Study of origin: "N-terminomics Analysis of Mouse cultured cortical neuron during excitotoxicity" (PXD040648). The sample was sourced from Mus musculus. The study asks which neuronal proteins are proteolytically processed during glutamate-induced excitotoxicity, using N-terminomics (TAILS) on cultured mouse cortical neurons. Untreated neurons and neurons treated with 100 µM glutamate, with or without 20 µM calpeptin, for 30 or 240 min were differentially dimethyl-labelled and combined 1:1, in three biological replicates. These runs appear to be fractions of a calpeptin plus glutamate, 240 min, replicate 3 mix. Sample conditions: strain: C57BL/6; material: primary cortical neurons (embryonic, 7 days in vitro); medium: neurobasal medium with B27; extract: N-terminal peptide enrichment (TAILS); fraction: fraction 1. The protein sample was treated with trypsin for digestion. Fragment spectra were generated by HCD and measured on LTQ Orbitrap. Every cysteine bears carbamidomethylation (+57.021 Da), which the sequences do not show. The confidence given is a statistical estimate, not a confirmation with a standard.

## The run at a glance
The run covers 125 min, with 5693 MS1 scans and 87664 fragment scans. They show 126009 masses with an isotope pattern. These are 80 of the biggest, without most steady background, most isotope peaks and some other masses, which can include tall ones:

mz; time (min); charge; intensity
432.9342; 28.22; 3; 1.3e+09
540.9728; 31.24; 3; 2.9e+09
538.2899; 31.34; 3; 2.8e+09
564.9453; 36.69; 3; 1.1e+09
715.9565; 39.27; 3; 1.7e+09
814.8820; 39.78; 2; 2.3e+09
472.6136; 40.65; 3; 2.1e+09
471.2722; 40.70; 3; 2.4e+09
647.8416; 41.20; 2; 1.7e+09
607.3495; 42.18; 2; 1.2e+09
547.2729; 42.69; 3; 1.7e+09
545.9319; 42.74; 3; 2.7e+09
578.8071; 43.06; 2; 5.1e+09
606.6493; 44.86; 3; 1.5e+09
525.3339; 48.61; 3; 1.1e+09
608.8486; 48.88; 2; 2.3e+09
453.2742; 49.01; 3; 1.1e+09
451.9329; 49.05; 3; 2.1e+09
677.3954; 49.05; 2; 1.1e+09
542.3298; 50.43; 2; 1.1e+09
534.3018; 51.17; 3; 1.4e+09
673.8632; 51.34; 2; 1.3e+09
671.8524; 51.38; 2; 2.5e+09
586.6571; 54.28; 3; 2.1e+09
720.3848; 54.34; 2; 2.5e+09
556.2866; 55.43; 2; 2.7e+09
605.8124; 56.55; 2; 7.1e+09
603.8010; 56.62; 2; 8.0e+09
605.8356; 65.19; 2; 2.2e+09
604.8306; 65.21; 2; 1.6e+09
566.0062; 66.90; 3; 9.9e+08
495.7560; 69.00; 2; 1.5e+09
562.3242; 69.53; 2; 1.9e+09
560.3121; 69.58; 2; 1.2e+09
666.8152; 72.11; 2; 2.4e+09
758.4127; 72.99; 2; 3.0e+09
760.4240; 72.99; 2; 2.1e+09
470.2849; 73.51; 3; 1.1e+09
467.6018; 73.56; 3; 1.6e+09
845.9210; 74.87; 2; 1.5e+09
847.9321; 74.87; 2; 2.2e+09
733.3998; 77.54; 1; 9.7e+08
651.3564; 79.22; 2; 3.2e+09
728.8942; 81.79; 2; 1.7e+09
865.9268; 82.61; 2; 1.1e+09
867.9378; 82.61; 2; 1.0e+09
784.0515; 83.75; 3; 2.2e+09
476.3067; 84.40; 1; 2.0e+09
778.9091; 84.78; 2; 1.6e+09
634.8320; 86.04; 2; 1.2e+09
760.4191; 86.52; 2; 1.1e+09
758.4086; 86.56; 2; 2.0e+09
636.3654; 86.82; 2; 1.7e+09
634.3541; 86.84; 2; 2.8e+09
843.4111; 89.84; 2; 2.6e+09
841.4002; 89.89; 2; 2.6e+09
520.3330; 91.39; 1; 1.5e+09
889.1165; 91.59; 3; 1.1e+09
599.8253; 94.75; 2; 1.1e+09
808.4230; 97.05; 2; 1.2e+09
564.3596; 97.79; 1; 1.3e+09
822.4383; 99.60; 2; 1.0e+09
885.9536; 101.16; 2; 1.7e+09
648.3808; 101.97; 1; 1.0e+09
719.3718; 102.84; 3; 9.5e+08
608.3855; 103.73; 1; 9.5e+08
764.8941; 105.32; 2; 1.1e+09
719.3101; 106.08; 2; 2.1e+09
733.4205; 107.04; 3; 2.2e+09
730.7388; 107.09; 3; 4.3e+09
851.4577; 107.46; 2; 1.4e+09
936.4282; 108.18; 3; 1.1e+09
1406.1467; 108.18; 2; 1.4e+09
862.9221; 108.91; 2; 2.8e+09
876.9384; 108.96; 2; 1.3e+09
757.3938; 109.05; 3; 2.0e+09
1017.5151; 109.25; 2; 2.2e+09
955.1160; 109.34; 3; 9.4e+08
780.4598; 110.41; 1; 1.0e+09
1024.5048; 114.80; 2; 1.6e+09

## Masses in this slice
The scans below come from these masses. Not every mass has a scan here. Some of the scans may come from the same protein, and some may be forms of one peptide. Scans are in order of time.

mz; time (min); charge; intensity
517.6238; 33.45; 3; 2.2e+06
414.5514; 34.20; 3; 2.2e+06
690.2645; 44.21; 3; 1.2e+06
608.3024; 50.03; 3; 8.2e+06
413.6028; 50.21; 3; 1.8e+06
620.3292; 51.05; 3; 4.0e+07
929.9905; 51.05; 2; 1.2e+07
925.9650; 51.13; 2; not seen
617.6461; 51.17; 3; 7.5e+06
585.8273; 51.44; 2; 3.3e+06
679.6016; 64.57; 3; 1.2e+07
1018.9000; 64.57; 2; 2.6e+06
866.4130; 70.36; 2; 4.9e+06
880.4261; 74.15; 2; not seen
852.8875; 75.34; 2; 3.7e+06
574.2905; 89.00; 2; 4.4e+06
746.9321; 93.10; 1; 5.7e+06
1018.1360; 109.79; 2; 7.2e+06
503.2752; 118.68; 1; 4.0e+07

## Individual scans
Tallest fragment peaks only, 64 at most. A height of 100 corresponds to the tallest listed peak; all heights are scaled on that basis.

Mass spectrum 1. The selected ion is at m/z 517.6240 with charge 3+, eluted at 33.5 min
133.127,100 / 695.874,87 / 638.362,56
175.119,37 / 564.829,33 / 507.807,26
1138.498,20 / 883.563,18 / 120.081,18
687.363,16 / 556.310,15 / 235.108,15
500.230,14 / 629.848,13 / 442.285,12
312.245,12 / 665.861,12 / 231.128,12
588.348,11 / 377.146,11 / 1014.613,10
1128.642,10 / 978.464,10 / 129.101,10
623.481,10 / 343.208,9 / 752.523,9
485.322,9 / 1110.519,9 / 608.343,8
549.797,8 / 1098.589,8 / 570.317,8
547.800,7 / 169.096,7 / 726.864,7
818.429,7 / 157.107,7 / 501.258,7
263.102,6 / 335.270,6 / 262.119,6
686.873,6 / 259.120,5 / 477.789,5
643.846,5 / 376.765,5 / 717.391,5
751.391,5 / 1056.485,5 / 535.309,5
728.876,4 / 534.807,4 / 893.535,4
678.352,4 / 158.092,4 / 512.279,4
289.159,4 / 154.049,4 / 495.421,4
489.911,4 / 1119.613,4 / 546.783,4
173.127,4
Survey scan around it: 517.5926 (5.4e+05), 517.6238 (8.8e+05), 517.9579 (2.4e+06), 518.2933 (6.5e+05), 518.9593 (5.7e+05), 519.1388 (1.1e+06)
Annotated peaks:
Imm-F 120.081
a1 133.127
y1-H2O 157.107
y1-NH3 158.092
y1 175.119
int. DF-CO 235.108
b2-NH3 259.120
int. FN 262.119
int. DF 263.102
y4++ 312.245
y2 335.270
y5++ 376.765
int. DFN 377.146
y6++ 442.285
y3 495.421
y7++ 507.807
y8-NH3++ 556.310
y8++ 564.829
y4 623.481
y9-NH3++ 629.848
y9++ 638.362
y10-H2O++ 686.873
y10-NH3++ 687.363
y10++ 695.874
y5 752.523
y6 883.563
y7 1014.613
y8 1128.642
Proposed sequence: (+32.06)-QDFNMMEQK(+32.06)K(+32.06)R
Match confidence: probable, 90%
Source protein: Alpha-adducin (Add1, Q9QYC0)

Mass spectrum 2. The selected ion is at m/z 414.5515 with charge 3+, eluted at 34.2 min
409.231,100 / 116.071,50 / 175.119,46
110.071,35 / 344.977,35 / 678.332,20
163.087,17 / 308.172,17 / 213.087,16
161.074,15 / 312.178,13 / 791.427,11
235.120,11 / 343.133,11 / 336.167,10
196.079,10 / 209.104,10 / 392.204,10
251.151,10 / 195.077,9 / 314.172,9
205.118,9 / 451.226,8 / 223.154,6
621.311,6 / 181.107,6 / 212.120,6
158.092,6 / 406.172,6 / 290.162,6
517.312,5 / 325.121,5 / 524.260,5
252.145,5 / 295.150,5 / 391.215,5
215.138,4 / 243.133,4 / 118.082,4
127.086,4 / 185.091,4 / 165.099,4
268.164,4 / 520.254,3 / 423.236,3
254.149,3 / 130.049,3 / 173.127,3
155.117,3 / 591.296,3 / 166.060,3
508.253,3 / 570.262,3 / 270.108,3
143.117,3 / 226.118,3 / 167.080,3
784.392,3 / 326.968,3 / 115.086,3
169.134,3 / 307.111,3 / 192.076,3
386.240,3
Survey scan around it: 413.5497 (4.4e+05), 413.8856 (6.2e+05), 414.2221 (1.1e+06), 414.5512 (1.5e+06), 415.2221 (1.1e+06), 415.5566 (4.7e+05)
Annotated peaks:
Imm-H 110.071
a1 116.071
y1-NH3 158.092
y1 175.119
int. AH-CO 181.107
int. PD-CO 185.091
y3++ 205.118
int. AH 209.104
int. PD 213.087
a2 215.138
int. HL-CO 223.154
b4++ 226.118
int. PH 235.120
b2 243.133
int. HL 251.151
int. LGP 268.164
int. GPD 270.108
y2-NH3 295.150
int. VAH 308.172
y2 312.178
b3 314.172
y3-NH3 392.204
y3 409.231
a4 423.236
b4 451.226
y4 524.260
y5 621.311
y6 678.332
y7 791.427
Proposed sequence: (+28.03)-DVAHLGPDPHR
Match confidence: probable, 90%
Source protein: Dihydropyrimidinase-related protein 2 (Dpysl2, A0AAQ4VMY7)

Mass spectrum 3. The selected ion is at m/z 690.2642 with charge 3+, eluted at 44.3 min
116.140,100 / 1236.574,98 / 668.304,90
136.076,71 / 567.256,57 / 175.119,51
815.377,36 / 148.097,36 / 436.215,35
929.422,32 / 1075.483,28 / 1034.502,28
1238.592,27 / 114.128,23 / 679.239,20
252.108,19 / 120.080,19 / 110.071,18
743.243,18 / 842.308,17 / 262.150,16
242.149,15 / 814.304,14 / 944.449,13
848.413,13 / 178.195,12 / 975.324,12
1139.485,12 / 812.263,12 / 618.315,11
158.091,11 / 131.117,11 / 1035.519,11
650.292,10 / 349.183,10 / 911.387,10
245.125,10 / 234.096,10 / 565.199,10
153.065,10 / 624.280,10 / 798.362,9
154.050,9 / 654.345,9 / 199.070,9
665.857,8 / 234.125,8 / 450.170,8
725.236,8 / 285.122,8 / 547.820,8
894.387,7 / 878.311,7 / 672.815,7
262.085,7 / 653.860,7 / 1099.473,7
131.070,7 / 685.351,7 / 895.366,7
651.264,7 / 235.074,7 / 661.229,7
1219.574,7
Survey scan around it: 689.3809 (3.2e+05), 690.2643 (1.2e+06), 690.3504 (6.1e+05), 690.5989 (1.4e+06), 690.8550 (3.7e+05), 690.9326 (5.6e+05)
Annotated peaks:
Imm-H 110.071
Imm-F 120.080
Imm-Y 136.076
y1-NH3 158.091
y1 175.119
b3-H2O 234.096
int. SM(+15.99) 235.074
y2-NH3 245.125
b3 252.108
int. M(+15.99)N 262.085
y2 262.150
y3 349.183
y4 436.215
b5-CH4SO 450.170
b6-CH4SO 565.199
y5 567.256
y6-H2O 650.292
y6 668.304
b8-CH4SO 679.239
b8-H2O 725.236
b8 743.243
y7 815.377
b9-CH4SO 842.308
y8 929.422
b10-H2O 975.324
Proposed sequence: GGHM(+15.99)DDGGYSM(+15.99)NFTMSSSR
Match confidence: secure, 99%
Source protein: RNA-binding motif protein, X chromosome (Rbmx, Q9WV02)

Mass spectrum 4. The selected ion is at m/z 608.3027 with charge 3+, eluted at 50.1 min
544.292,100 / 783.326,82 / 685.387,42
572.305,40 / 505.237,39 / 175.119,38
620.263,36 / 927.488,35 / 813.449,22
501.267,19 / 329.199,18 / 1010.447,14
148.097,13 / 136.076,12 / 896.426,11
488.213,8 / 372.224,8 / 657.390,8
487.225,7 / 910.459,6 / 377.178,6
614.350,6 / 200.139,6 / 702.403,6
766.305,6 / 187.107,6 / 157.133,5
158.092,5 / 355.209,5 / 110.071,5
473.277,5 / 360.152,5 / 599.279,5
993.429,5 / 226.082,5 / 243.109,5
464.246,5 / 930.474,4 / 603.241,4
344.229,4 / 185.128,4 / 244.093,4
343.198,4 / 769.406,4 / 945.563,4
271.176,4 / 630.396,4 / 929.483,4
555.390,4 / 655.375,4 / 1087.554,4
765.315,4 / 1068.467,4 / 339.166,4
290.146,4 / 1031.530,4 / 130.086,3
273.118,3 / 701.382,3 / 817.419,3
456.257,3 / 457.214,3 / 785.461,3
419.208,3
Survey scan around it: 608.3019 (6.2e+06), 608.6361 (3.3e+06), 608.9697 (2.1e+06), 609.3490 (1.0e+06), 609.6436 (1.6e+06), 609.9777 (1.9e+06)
Annotated peaks:
Imm-Y 136.076
int. AL-CO 157.133
y1-NH3 158.092
y1 175.119
int. AL 185.128
int. QN 243.109
int. DQ 244.093
y2-NH3 273.118
y2 290.146
b7++ 343.198
a4 344.229
y3-NH3 360.152
b4 372.224
y3 377.178
b9++ 464.246
y4-H2O 487.225
y4-NH3 488.213
b5 501.267
y4 505.237
b6 572.305
y5-NH3 603.241
y5 620.263
a7 657.390
b7 685.387
y6-H2O 765.315
y6-NH3 766.305
y6 783.326
b8 813.449
b9-NH3 910.459
b9 927.488
y8-NH3 993.429
y8 1010.447
Proposed sequence: ASGK(+28.03)EALQNIYDQSDR
Match confidence: favoured, 65%
Source protein: Dihydropyrimidinase-related protein 2 (Dpysl2, A0AAQ4VMY7), if the peptide is right

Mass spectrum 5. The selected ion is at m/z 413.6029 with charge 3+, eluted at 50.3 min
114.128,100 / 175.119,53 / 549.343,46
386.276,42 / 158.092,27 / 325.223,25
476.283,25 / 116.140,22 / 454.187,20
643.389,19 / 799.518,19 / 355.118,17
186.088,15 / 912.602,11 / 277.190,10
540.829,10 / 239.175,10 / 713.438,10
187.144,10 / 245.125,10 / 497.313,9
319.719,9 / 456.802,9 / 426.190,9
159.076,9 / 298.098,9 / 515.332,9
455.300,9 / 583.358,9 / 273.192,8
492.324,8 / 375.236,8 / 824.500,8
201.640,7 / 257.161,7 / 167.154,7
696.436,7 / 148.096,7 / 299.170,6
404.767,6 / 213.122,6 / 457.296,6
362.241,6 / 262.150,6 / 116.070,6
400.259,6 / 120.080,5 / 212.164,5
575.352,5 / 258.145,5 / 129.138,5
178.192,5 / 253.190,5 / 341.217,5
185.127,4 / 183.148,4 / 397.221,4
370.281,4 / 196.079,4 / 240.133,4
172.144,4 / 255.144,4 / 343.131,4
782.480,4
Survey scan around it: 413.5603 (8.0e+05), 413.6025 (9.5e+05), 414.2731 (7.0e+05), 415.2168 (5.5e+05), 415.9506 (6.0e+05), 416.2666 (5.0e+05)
Annotated peaks:
a1 114.128
y1-NH3 158.092
y1 175.119
int. AL 185.127
int. NA 186.088
y2-NH3 257.161
int. NAL 299.170
int. LQV 341.217
y6++ 400.259
int. NALK(+28.03) 455.300
y7++ 456.802
y8++ 492.324
y4 515.332
y9-NH3++ 540.829
y9++ 549.343
y5 643.389
y6-NH3 782.480
y6 799.518
y7 912.602
Proposed sequence: (+28.03)-INALK(+28.03)QLQVR
Match confidence: probable, 90%
Source protein: Nucleosome assembly protein 1-like 4 (Nap1l4, Q78ZA7)

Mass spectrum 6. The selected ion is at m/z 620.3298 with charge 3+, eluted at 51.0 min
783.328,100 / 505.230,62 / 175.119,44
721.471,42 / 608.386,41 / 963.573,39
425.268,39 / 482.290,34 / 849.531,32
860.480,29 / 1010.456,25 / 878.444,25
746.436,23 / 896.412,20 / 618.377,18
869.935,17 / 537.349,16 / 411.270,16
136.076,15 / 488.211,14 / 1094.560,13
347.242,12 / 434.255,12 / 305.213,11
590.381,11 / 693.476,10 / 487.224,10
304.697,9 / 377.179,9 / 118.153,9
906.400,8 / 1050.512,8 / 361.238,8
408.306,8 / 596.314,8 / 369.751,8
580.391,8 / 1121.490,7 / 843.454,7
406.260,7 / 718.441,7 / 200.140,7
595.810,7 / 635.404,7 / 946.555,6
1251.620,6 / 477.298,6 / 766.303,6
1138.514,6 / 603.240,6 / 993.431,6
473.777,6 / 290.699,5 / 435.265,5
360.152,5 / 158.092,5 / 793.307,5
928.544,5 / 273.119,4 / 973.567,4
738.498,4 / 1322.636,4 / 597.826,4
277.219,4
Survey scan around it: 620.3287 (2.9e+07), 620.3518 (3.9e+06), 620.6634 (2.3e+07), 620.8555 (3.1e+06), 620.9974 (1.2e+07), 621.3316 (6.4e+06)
Annotated peaks:
Imm-Y 136.076
y1-NH3 158.092
y1 175.119
y2-NH3 273.119
b6++ 304.697
int. SGK(+32.06) 305.213
y3-NH3 360.152
b7++ 361.238
y3 377.179
b4 408.306
b8++ 425.268
int. SGK(+32.06)E 434.255
b9-NH3++ 473.777
b9++ 482.290
y4-H2O 487.224
y4-NH3 488.211
b5 537.349
a6 580.391
b6-H2O 590.381
y5-NH3 603.240
b6 608.386
a7 693.476
b7 721.471
y6-NH3 766.303
y6 783.328
b8 849.531
y15-NH3++ 869.935
y15++ 878.444
y7 896.412
b9-NH3 946.555
b9 963.573
y8-NH3 993.431
y8 1010.456
y9-NH3 1121.490
y9 1138.514
y11 1322.636
Proposed sequence: (+32.06)-ASGK(+32.06)EALQNIYDQSDR
Match confidence: probable, 90%
Source protein: Dihydropyrimidinase-related protein 2 (Dpysl2, A0AAQ4VMY7)

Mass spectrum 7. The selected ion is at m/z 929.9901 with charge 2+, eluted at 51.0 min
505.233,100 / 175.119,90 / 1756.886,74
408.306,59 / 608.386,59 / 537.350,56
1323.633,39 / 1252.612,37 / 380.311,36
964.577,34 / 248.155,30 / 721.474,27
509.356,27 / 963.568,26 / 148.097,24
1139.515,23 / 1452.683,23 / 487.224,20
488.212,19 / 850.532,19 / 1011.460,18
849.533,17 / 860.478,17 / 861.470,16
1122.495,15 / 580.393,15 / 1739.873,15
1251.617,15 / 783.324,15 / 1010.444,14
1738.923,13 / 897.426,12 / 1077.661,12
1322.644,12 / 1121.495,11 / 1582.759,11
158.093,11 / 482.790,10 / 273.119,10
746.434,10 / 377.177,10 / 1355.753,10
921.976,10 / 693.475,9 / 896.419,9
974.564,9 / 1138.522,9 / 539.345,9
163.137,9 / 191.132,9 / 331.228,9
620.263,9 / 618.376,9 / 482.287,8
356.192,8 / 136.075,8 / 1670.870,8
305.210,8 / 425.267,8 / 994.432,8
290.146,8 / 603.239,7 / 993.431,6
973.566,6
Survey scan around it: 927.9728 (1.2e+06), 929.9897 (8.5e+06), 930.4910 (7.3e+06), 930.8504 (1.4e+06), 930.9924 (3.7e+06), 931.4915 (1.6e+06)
The same neutral mass as scan 6, in a different charge state and at about the same time. Shared peaks include that scan's b9++, y1, y3, y6, y7, y8, y9 and y11.
Annotated peaks:
Imm-Y 136.075
y1-NH3 158.093
a2 163.137
y1 175.119
b2 191.132
b3 248.155
y2-NH3 273.119
y2 290.146
int. SGK(+32.06) 305.210
int. LQN 356.192
y3 377.177
a4 380.311
b4 408.306
b8++ 425.267
b9++ 482.287
y4-H2O 487.224
y4-NH3 488.212
y4 505.233
a5 509.356
b5 537.350
a6 580.393
y5-NH3 603.239
b6 608.386
y5 620.263
a7 693.475
b7 721.474
y6 783.324
b8 849.533
y7 896.419
b9 963.568
y8-NH3 993.431
y8-NH3 iso1 994.432
y8 1010.444
y9-NH3 1121.495
y9 1138.522
y10 1251.617
y11 1322.644
Proposed sequence: (+32.06)-ASGK(+32.06)EALQNIYDQSDR
Match confidence: probable, 90%
Source protein: Dihydropyrimidinase-related protein 2 (Dpysl2, A0AAQ4VMY7)

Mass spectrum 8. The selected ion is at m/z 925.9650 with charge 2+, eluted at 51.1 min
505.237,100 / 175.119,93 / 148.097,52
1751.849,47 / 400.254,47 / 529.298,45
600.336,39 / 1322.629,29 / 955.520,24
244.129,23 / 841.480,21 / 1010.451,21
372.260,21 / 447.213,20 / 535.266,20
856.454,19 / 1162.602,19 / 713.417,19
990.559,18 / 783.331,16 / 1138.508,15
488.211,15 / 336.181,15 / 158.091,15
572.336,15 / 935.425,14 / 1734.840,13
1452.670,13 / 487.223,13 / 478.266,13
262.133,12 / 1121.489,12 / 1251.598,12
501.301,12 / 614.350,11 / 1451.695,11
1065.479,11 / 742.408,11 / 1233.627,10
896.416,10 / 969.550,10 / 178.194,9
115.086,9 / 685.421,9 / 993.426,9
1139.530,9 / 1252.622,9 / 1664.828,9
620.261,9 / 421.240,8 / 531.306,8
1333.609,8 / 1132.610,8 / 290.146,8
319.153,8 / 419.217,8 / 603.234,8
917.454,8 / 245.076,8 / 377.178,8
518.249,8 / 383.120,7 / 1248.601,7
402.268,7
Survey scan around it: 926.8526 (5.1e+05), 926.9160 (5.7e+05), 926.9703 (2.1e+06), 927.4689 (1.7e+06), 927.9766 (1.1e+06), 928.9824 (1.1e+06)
Relative to scan 7, the neutral mass is about 8.05 Da lighter. Shared peaks include that scan's y4, y5, y6, y7, y8, y9, y10 and y11. Moved by the same mass: that scan's b4 to 400.254, b5 to 529.298, b6 to 600.336, b7 to 713.417, b8 to 841.480.
Annotated peaks:
y1-NH3 158.091
y1 175.119
b3 244.129
y2 290.146
a4 372.260
y3 377.178
b4 400.254
b8++ 421.240
b9++ 478.266
y4-H2O 487.223
y4-NH3 488.211
a5 501.301
y4 505.237
b5 529.298
a6 572.336
b6 600.336
y5-NH3 603.234
y5 620.261
a7 685.421
b7 713.417
y6 783.331
b8 841.480
y7 896.416
precursor-NH3++ 917.454
b9 955.520
y8-NH3 993.426
y8 1010.451
y9-NH3 1121.489
y9 1138.508
y10 1251.598
y11 1322.629
y12 1451.695
y14 1664.828
y15-NH3 1734.840
y15 1751.849
Proposed sequence: (+28.03)-ASGK(+28.03)EALQNIYDQSDR
Match confidence: probable, 90%
Source protein: Dihydropyrimidinase-related protein 2 (Dpysl2, A0AAQ4VMY7)

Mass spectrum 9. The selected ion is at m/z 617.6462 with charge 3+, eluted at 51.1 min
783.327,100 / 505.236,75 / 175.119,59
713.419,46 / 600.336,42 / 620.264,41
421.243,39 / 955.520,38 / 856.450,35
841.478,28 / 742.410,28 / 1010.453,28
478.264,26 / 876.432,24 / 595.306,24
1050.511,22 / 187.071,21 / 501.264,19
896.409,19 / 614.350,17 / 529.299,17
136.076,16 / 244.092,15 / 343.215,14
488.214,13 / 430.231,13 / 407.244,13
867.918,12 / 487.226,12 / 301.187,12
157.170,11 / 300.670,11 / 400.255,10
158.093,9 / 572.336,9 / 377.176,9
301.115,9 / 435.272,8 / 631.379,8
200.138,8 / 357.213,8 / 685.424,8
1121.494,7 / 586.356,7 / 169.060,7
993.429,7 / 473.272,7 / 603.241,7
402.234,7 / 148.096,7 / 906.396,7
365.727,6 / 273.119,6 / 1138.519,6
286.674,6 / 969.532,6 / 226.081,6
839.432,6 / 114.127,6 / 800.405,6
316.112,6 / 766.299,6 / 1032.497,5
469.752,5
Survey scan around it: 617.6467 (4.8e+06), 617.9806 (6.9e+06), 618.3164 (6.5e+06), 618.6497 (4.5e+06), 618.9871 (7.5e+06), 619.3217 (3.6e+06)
Same neutral mass as scan 8, in a different charge state and at about the same time. The peaks in common include that scan's y1, y3, y4, y5, y6, y7, y8 and y9.
Annotated peaks:
Imm-Y 136.076
y1-NH3 158.093
y1 175.119
int. DQ 244.092
y2-NH3 273.119
b6++ 300.670
int. SGK(+28.03) 301.187
b7++ 357.213
y3 377.176
b4 400.255
b8++ 421.243
int. SGK(+28.03)E 430.231
b9-NH3++ 469.752
b9++ 478.264
y4-H2O 487.226
y4-NH3 488.214
y4 505.236
b5 529.299
a6 572.336
b6 600.336
y5-NH3 603.241
y5 620.264
a7 685.424
b7 713.419
y6-NH3 766.299
y6 783.327
b8 841.478
y15-NH3++ 867.918
y15++ 876.432
y7 896.409
b9 955.520
y8-NH3 993.429
y8 1010.453
y9-NH3 1121.494
y9 1138.519
Proposed sequence: (+28.03)-ASGK(+28.03)EALQNIYDQSDR
Match confidence: probable, 90%
Source protein: Dihydropyrimidinase-related protein 2 (Dpysl2, A0AAQ4VMY7)

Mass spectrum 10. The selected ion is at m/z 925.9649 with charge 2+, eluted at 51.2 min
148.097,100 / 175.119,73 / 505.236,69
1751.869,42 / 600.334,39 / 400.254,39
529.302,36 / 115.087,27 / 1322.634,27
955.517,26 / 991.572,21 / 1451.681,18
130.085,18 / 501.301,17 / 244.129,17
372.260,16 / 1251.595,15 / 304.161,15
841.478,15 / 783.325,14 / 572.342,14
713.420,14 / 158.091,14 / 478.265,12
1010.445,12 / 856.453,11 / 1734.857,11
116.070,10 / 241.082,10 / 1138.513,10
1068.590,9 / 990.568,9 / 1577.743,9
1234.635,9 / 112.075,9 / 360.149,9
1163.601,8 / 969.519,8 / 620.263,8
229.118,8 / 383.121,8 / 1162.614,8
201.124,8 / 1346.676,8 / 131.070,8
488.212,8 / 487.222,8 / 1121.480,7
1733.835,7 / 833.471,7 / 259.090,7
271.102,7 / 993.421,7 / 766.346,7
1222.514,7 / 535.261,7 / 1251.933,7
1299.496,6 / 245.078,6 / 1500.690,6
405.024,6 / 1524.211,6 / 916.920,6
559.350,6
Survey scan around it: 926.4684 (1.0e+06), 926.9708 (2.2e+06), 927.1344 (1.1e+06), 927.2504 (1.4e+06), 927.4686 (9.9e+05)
Same precursor as scan 8 and at about the same time. Shared peaks include that scan's y5, y6, y8, y9, y10, y11, y12 and y15.
Annotated peaks:
y1-NH3 158.091
y1 175.119
b3 244.129
y3-NH3 360.149
a4 372.260
b4 400.254
b9++ 478.265
y4-H2O 487.222
y4-NH3 488.212
a5 501.301
y4 505.236
b5 529.302
a6 572.342
b6 600.334
y5 620.263
b7 713.420
y6 783.325
b8 841.478
b9 955.517
y8-NH3 993.421
y8 1010.445
y9-NH3 1121.480
y9 1138.513
y10 1251.595
y11 1322.634
y12 1451.681
y15-H2O 1733.835
y15 1751.869
Proposed sequence: (+28.03)-ASGK(+28.03)EALQNIYDQSDR
Match confidence: probable, 90%
Source protein: Dihydropyrimidinase-related protein 2 (Dpysl2, A0AAQ4VMY7)

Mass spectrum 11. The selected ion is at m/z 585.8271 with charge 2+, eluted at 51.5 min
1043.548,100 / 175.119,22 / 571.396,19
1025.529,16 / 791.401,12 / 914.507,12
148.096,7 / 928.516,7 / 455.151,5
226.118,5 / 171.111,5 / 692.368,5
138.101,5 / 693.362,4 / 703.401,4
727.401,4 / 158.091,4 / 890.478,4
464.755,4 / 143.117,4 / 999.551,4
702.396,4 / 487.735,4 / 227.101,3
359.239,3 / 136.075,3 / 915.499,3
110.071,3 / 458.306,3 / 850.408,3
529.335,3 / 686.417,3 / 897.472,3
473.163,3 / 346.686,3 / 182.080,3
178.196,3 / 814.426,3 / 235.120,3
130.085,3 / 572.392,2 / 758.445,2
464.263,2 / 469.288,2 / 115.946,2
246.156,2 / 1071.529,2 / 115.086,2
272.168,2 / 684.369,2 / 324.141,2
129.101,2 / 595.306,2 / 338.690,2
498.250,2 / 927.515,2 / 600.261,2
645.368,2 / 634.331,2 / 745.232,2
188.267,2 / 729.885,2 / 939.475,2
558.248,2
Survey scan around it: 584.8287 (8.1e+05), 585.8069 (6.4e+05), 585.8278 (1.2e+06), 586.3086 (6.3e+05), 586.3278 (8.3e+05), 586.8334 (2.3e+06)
Annotated peaks:
y1-NH3 158.091
y1 175.119
y2 246.156
y3 359.239
y4 458.306
int. ENND 473.163
y5 571.396
b5 600.261
y6 686.417
y8-NH3 897.472
y8 914.507
y9-H2O 1025.529
y9 1043.548
Proposed sequence: (+28.03)-VENNDLVIAR
Match confidence: probable, 90%
Source protein: Protein PALS2 (Pals2, Q9JLB0)

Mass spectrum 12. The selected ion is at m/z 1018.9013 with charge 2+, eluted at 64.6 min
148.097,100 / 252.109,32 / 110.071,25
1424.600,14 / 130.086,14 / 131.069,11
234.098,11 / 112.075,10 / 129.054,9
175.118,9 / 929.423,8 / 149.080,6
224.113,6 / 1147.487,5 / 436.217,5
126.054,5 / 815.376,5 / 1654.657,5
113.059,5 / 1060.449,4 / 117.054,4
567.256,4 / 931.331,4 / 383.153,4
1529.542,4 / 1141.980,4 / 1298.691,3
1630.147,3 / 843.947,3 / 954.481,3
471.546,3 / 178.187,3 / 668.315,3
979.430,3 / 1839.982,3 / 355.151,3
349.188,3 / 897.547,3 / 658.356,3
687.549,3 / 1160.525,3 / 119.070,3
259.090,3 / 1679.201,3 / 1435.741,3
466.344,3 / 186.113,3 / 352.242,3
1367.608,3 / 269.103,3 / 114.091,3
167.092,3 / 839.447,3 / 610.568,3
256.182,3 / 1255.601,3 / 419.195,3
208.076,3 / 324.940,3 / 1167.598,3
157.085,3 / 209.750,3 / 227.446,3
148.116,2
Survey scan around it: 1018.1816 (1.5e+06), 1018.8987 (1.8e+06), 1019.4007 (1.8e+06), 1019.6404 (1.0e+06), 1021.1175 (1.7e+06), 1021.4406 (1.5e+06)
Relative to scan 3, the neutral mass is about 31.98 Da lighter. Recurring here: that scan's b3, y1, y3, y4, y5, y6, y7 and y8.
Annotated peaks:
Imm-H 110.071
y1 175.118
a3 224.113
b3-H2O 234.098
b3 252.109
y3 349.188
b4 383.153
y4-NH3 419.195
y4 436.217
y5 567.256
y6 668.315
y7 815.376
y8 929.423
y9 1060.449
y10 1147.487
y13 1424.600
y15 1654.657
Proposed sequence: GGHMDDGGYSMNFTMSSSR
Match confidence: secure, 99%
Source protein: RNA-binding motif protein, X chromosome (Rbmx, Q9WV02)

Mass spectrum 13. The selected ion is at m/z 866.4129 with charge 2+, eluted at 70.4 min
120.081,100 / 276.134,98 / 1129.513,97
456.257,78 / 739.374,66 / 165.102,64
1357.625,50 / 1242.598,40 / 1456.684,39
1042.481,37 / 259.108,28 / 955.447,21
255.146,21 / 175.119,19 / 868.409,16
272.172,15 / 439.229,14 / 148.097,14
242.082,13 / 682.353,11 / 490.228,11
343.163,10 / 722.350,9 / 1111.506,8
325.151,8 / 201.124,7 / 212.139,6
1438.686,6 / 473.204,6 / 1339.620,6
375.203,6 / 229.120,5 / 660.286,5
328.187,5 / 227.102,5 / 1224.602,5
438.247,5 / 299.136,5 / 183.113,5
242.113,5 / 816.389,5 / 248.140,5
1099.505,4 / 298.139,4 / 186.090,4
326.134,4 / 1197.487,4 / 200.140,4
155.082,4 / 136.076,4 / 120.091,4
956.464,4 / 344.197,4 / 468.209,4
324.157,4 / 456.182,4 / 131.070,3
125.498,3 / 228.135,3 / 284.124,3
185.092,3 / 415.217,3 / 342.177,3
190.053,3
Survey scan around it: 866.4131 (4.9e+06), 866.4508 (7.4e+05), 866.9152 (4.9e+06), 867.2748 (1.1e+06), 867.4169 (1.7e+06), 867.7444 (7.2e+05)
Annotated peaks:
Imm-F 120.081
int. GP 155.082
y1 175.119
int. IS-H2O 183.113
int. PS 185.092
int. QV-CO 200.140
int. IS 201.124
int. PE 227.102
int. QV 228.135
int. DI 229.120
a2 248.140
y2-NH3 255.146
b2-NH3 259.108
y2 272.172
b2 276.134
int. EGP 284.124
int. PEP 324.157
int. VDI 328.187
y3-NH3 342.177
int. QVD 343.163
b3 375.203
int. VDIS 415.217
y4-H2O 438.247
y4-NH3 439.229
y4 456.257
b4-NH3 473.204
b4 490.228
y6 682.353
y7-NH3 722.350
y7 739.374
y8 868.409
y9 955.447
y10 1042.481
y11-H2O 1111.506
y11 1129.513
y12 1242.598
y13-H2O 1339.620
y13 1357.625
y14-H2O 1438.686
y14 1456.684
Proposed sequence: FQVDISSSEGPEPSPR
Match confidence: secure, 99%
Source protein: Serine/threonine-protein kinase BRSK1 (Brsk1, Q5RJI5)

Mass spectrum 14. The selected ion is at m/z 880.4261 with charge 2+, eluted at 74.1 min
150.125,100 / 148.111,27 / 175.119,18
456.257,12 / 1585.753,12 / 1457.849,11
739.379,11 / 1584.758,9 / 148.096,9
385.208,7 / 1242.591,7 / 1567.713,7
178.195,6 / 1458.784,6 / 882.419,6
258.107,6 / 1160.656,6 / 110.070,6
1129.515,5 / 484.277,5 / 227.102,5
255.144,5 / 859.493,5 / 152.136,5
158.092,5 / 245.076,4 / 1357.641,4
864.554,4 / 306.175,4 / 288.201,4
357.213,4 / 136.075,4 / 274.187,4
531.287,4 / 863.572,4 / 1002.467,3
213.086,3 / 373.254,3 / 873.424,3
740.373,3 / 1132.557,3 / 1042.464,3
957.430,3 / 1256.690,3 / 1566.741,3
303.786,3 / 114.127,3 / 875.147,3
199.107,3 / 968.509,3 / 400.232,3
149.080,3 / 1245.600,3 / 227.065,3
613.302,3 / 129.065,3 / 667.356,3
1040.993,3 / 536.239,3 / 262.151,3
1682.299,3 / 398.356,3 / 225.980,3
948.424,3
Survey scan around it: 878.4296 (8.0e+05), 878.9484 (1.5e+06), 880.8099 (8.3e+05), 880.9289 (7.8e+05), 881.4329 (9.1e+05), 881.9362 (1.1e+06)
Compared with scan 13, this peptide measures about 28.03 Da heavier. The peaks in common include scan 13's y1, y4, y7, y10, y11, y12 and y13.
Annotated peaks:
a1 148.111
y1-NH3 158.092
y1 175.119
y2-NH3 255.144
y4 456.257
y7 739.379
y10 1042.464
y11 1129.515
y12 1242.591
y13 1357.641
y15-H2O 1566.741
b15-H2O 1567.713
y15 1584.758
b15 1585.753
Proposed sequence: (+28.03)-FQVDISSSEGPEPSPR
Match confidence: probable, 90%
Source protein: Serine/threonine-protein kinase BRSK1 (Brsk1, Q5RJI5)

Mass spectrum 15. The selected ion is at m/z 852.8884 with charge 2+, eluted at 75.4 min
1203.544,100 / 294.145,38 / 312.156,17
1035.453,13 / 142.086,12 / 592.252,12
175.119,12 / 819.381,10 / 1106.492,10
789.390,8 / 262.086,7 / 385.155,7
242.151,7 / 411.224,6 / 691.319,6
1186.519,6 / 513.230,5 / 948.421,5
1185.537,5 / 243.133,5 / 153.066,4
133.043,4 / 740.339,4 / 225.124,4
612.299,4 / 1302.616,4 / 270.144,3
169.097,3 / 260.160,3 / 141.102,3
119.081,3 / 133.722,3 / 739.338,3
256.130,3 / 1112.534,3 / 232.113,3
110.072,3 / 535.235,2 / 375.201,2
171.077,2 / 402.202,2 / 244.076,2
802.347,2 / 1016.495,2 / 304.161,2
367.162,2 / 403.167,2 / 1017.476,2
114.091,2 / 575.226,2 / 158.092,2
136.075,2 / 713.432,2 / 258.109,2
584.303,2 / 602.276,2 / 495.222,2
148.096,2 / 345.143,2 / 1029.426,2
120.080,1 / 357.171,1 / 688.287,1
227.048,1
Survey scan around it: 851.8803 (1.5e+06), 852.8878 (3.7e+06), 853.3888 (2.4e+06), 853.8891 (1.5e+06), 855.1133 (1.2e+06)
Annotated peaks:
a1 114.091
Imm-C(cam) 133.043
int. PA-CO 141.102
b1 142.086
y1-NH3 158.092
int. PA 169.097
y1 175.119
b2-H2O 225.124
b2 243.133
int. TC-H2O 244.076
int. PAS 256.130
int. EQ 258.109
int. TC 262.086
y2 304.161
int. SEQ 345.143
y3 375.201
b3-H2O 385.155
b3 403.167
int. PASEQ 513.230
y4 535.235
y5-NH3 575.226
y5 592.252
y11++ 602.276
int. PASEQV 612.299
y6 691.319
y7-NH3 802.347
y7 819.381
y8 948.421
y9 1035.453
y10 1106.492
y11-H2O 1185.537
y11-NH3 1186.519
y11 1203.544
y12 1302.616
Proposed sequence: (+42.01)-VTCVPASEQVGCAER
Match confidence: secure, 99%
Source protein: Non-lysosomal glucosylceramidase (Gba2, Q69ZF3)

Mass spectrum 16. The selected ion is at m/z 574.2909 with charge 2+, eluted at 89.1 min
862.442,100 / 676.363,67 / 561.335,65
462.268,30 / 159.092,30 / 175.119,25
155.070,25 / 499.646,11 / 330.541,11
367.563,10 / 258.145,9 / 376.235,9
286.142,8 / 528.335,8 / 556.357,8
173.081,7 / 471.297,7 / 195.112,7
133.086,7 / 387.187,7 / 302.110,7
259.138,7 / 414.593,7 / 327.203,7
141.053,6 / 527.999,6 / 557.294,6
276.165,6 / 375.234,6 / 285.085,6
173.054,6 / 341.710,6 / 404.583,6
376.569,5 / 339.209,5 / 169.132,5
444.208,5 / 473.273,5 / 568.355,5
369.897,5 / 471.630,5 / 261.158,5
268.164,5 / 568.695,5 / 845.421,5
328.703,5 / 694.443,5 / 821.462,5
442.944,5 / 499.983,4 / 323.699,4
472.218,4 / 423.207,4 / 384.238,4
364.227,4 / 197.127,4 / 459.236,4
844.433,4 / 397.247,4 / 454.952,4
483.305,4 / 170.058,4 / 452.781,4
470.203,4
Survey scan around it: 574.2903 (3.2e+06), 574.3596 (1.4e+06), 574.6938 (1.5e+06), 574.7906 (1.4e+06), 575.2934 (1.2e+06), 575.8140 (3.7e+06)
Annotated peaks:
Imm-W 159.092
b2 173.054
y1 175.119
a3 258.145
y2-NH3 259.138
y2 276.165
b3 286.142
y3 375.234
y7-NH3++ 423.207
y4 462.268
b4 472.218
y5 561.335
y6 676.363
y7-H2O 844.433
y7-NH3 845.421
y7 862.442
Proposed sequence: DGIWDVSVTR
Match confidence: secure, 99%
Source protein: WD repeat-containing protein 37 (Wdr37, Q8CBE3)

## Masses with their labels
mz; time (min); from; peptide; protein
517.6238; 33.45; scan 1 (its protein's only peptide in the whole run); (+32.06)-QDFNMMEQK(+32.06)K(+32.06)R; Add1 (rests on one peptide)
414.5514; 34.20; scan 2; (+28.03)-DVAHLGPDPHR; Dpysl2
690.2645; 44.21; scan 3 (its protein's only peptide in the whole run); GGHM(+15.99)DDGGYSM(+15.99)NFTMSSSR; Rbmx (rests on one peptide)
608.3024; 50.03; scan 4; ASGK(+28.03)EALQNIYDQSDR (uncertain); Dpysl2, if the peptide is right
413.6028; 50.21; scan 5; (+28.03)-INALK(+28.03)QLQVR; Nap1l4
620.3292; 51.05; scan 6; (+32.06)-ASGK(+32.06)EALQNIYDQSDR; Dpysl2
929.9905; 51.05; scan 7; (+32.06)-ASGK(+32.06)EALQNIYDQSDR; Dpysl2
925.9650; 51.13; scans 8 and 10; (+28.03)-ASGK(+28.03)EALQNIYDQSDR; Dpysl2
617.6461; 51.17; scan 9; (+28.03)-ASGK(+28.03)EALQNIYDQSDR; Dpysl2
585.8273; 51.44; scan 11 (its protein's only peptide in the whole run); (+28.03)-VENNDLVIAR; Pals2 (rests on one peptide)
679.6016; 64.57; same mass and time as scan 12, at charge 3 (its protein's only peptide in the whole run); GGHMDDGGYSMNFTMSSSR; Rbmx (rests on one peptide)
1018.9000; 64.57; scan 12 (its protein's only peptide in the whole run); GGHMDDGGYSMNFTMSSSR; Rbmx (rests on one peptide)
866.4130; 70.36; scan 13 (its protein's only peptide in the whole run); FQVDISSSEGPEPSPR; Brsk1 (rests on one peptide)
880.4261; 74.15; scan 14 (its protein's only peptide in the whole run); (+28.03)-FQVDISSSEGPEPSPR; Brsk1 (rests on one peptide)
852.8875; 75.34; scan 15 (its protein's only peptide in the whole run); (+42.01)-VTCVPASEQVGCAER; Gba2 (rests on one peptide)
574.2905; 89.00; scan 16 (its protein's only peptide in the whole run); DGIWDVSVTR; Wdr37 (rests on one peptide)
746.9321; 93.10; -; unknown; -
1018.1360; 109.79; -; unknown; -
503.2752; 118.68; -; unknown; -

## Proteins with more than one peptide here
- Scans 2, 6, 7, 8, 9 and 10: 2 peptides of Dihydropyrimidinase-related protein 2 (Dpysl2, A0AAQ4VMY7). These scans cover residues 70-80 and 102-117 of its 673 residues. Scan 4 may belong here too.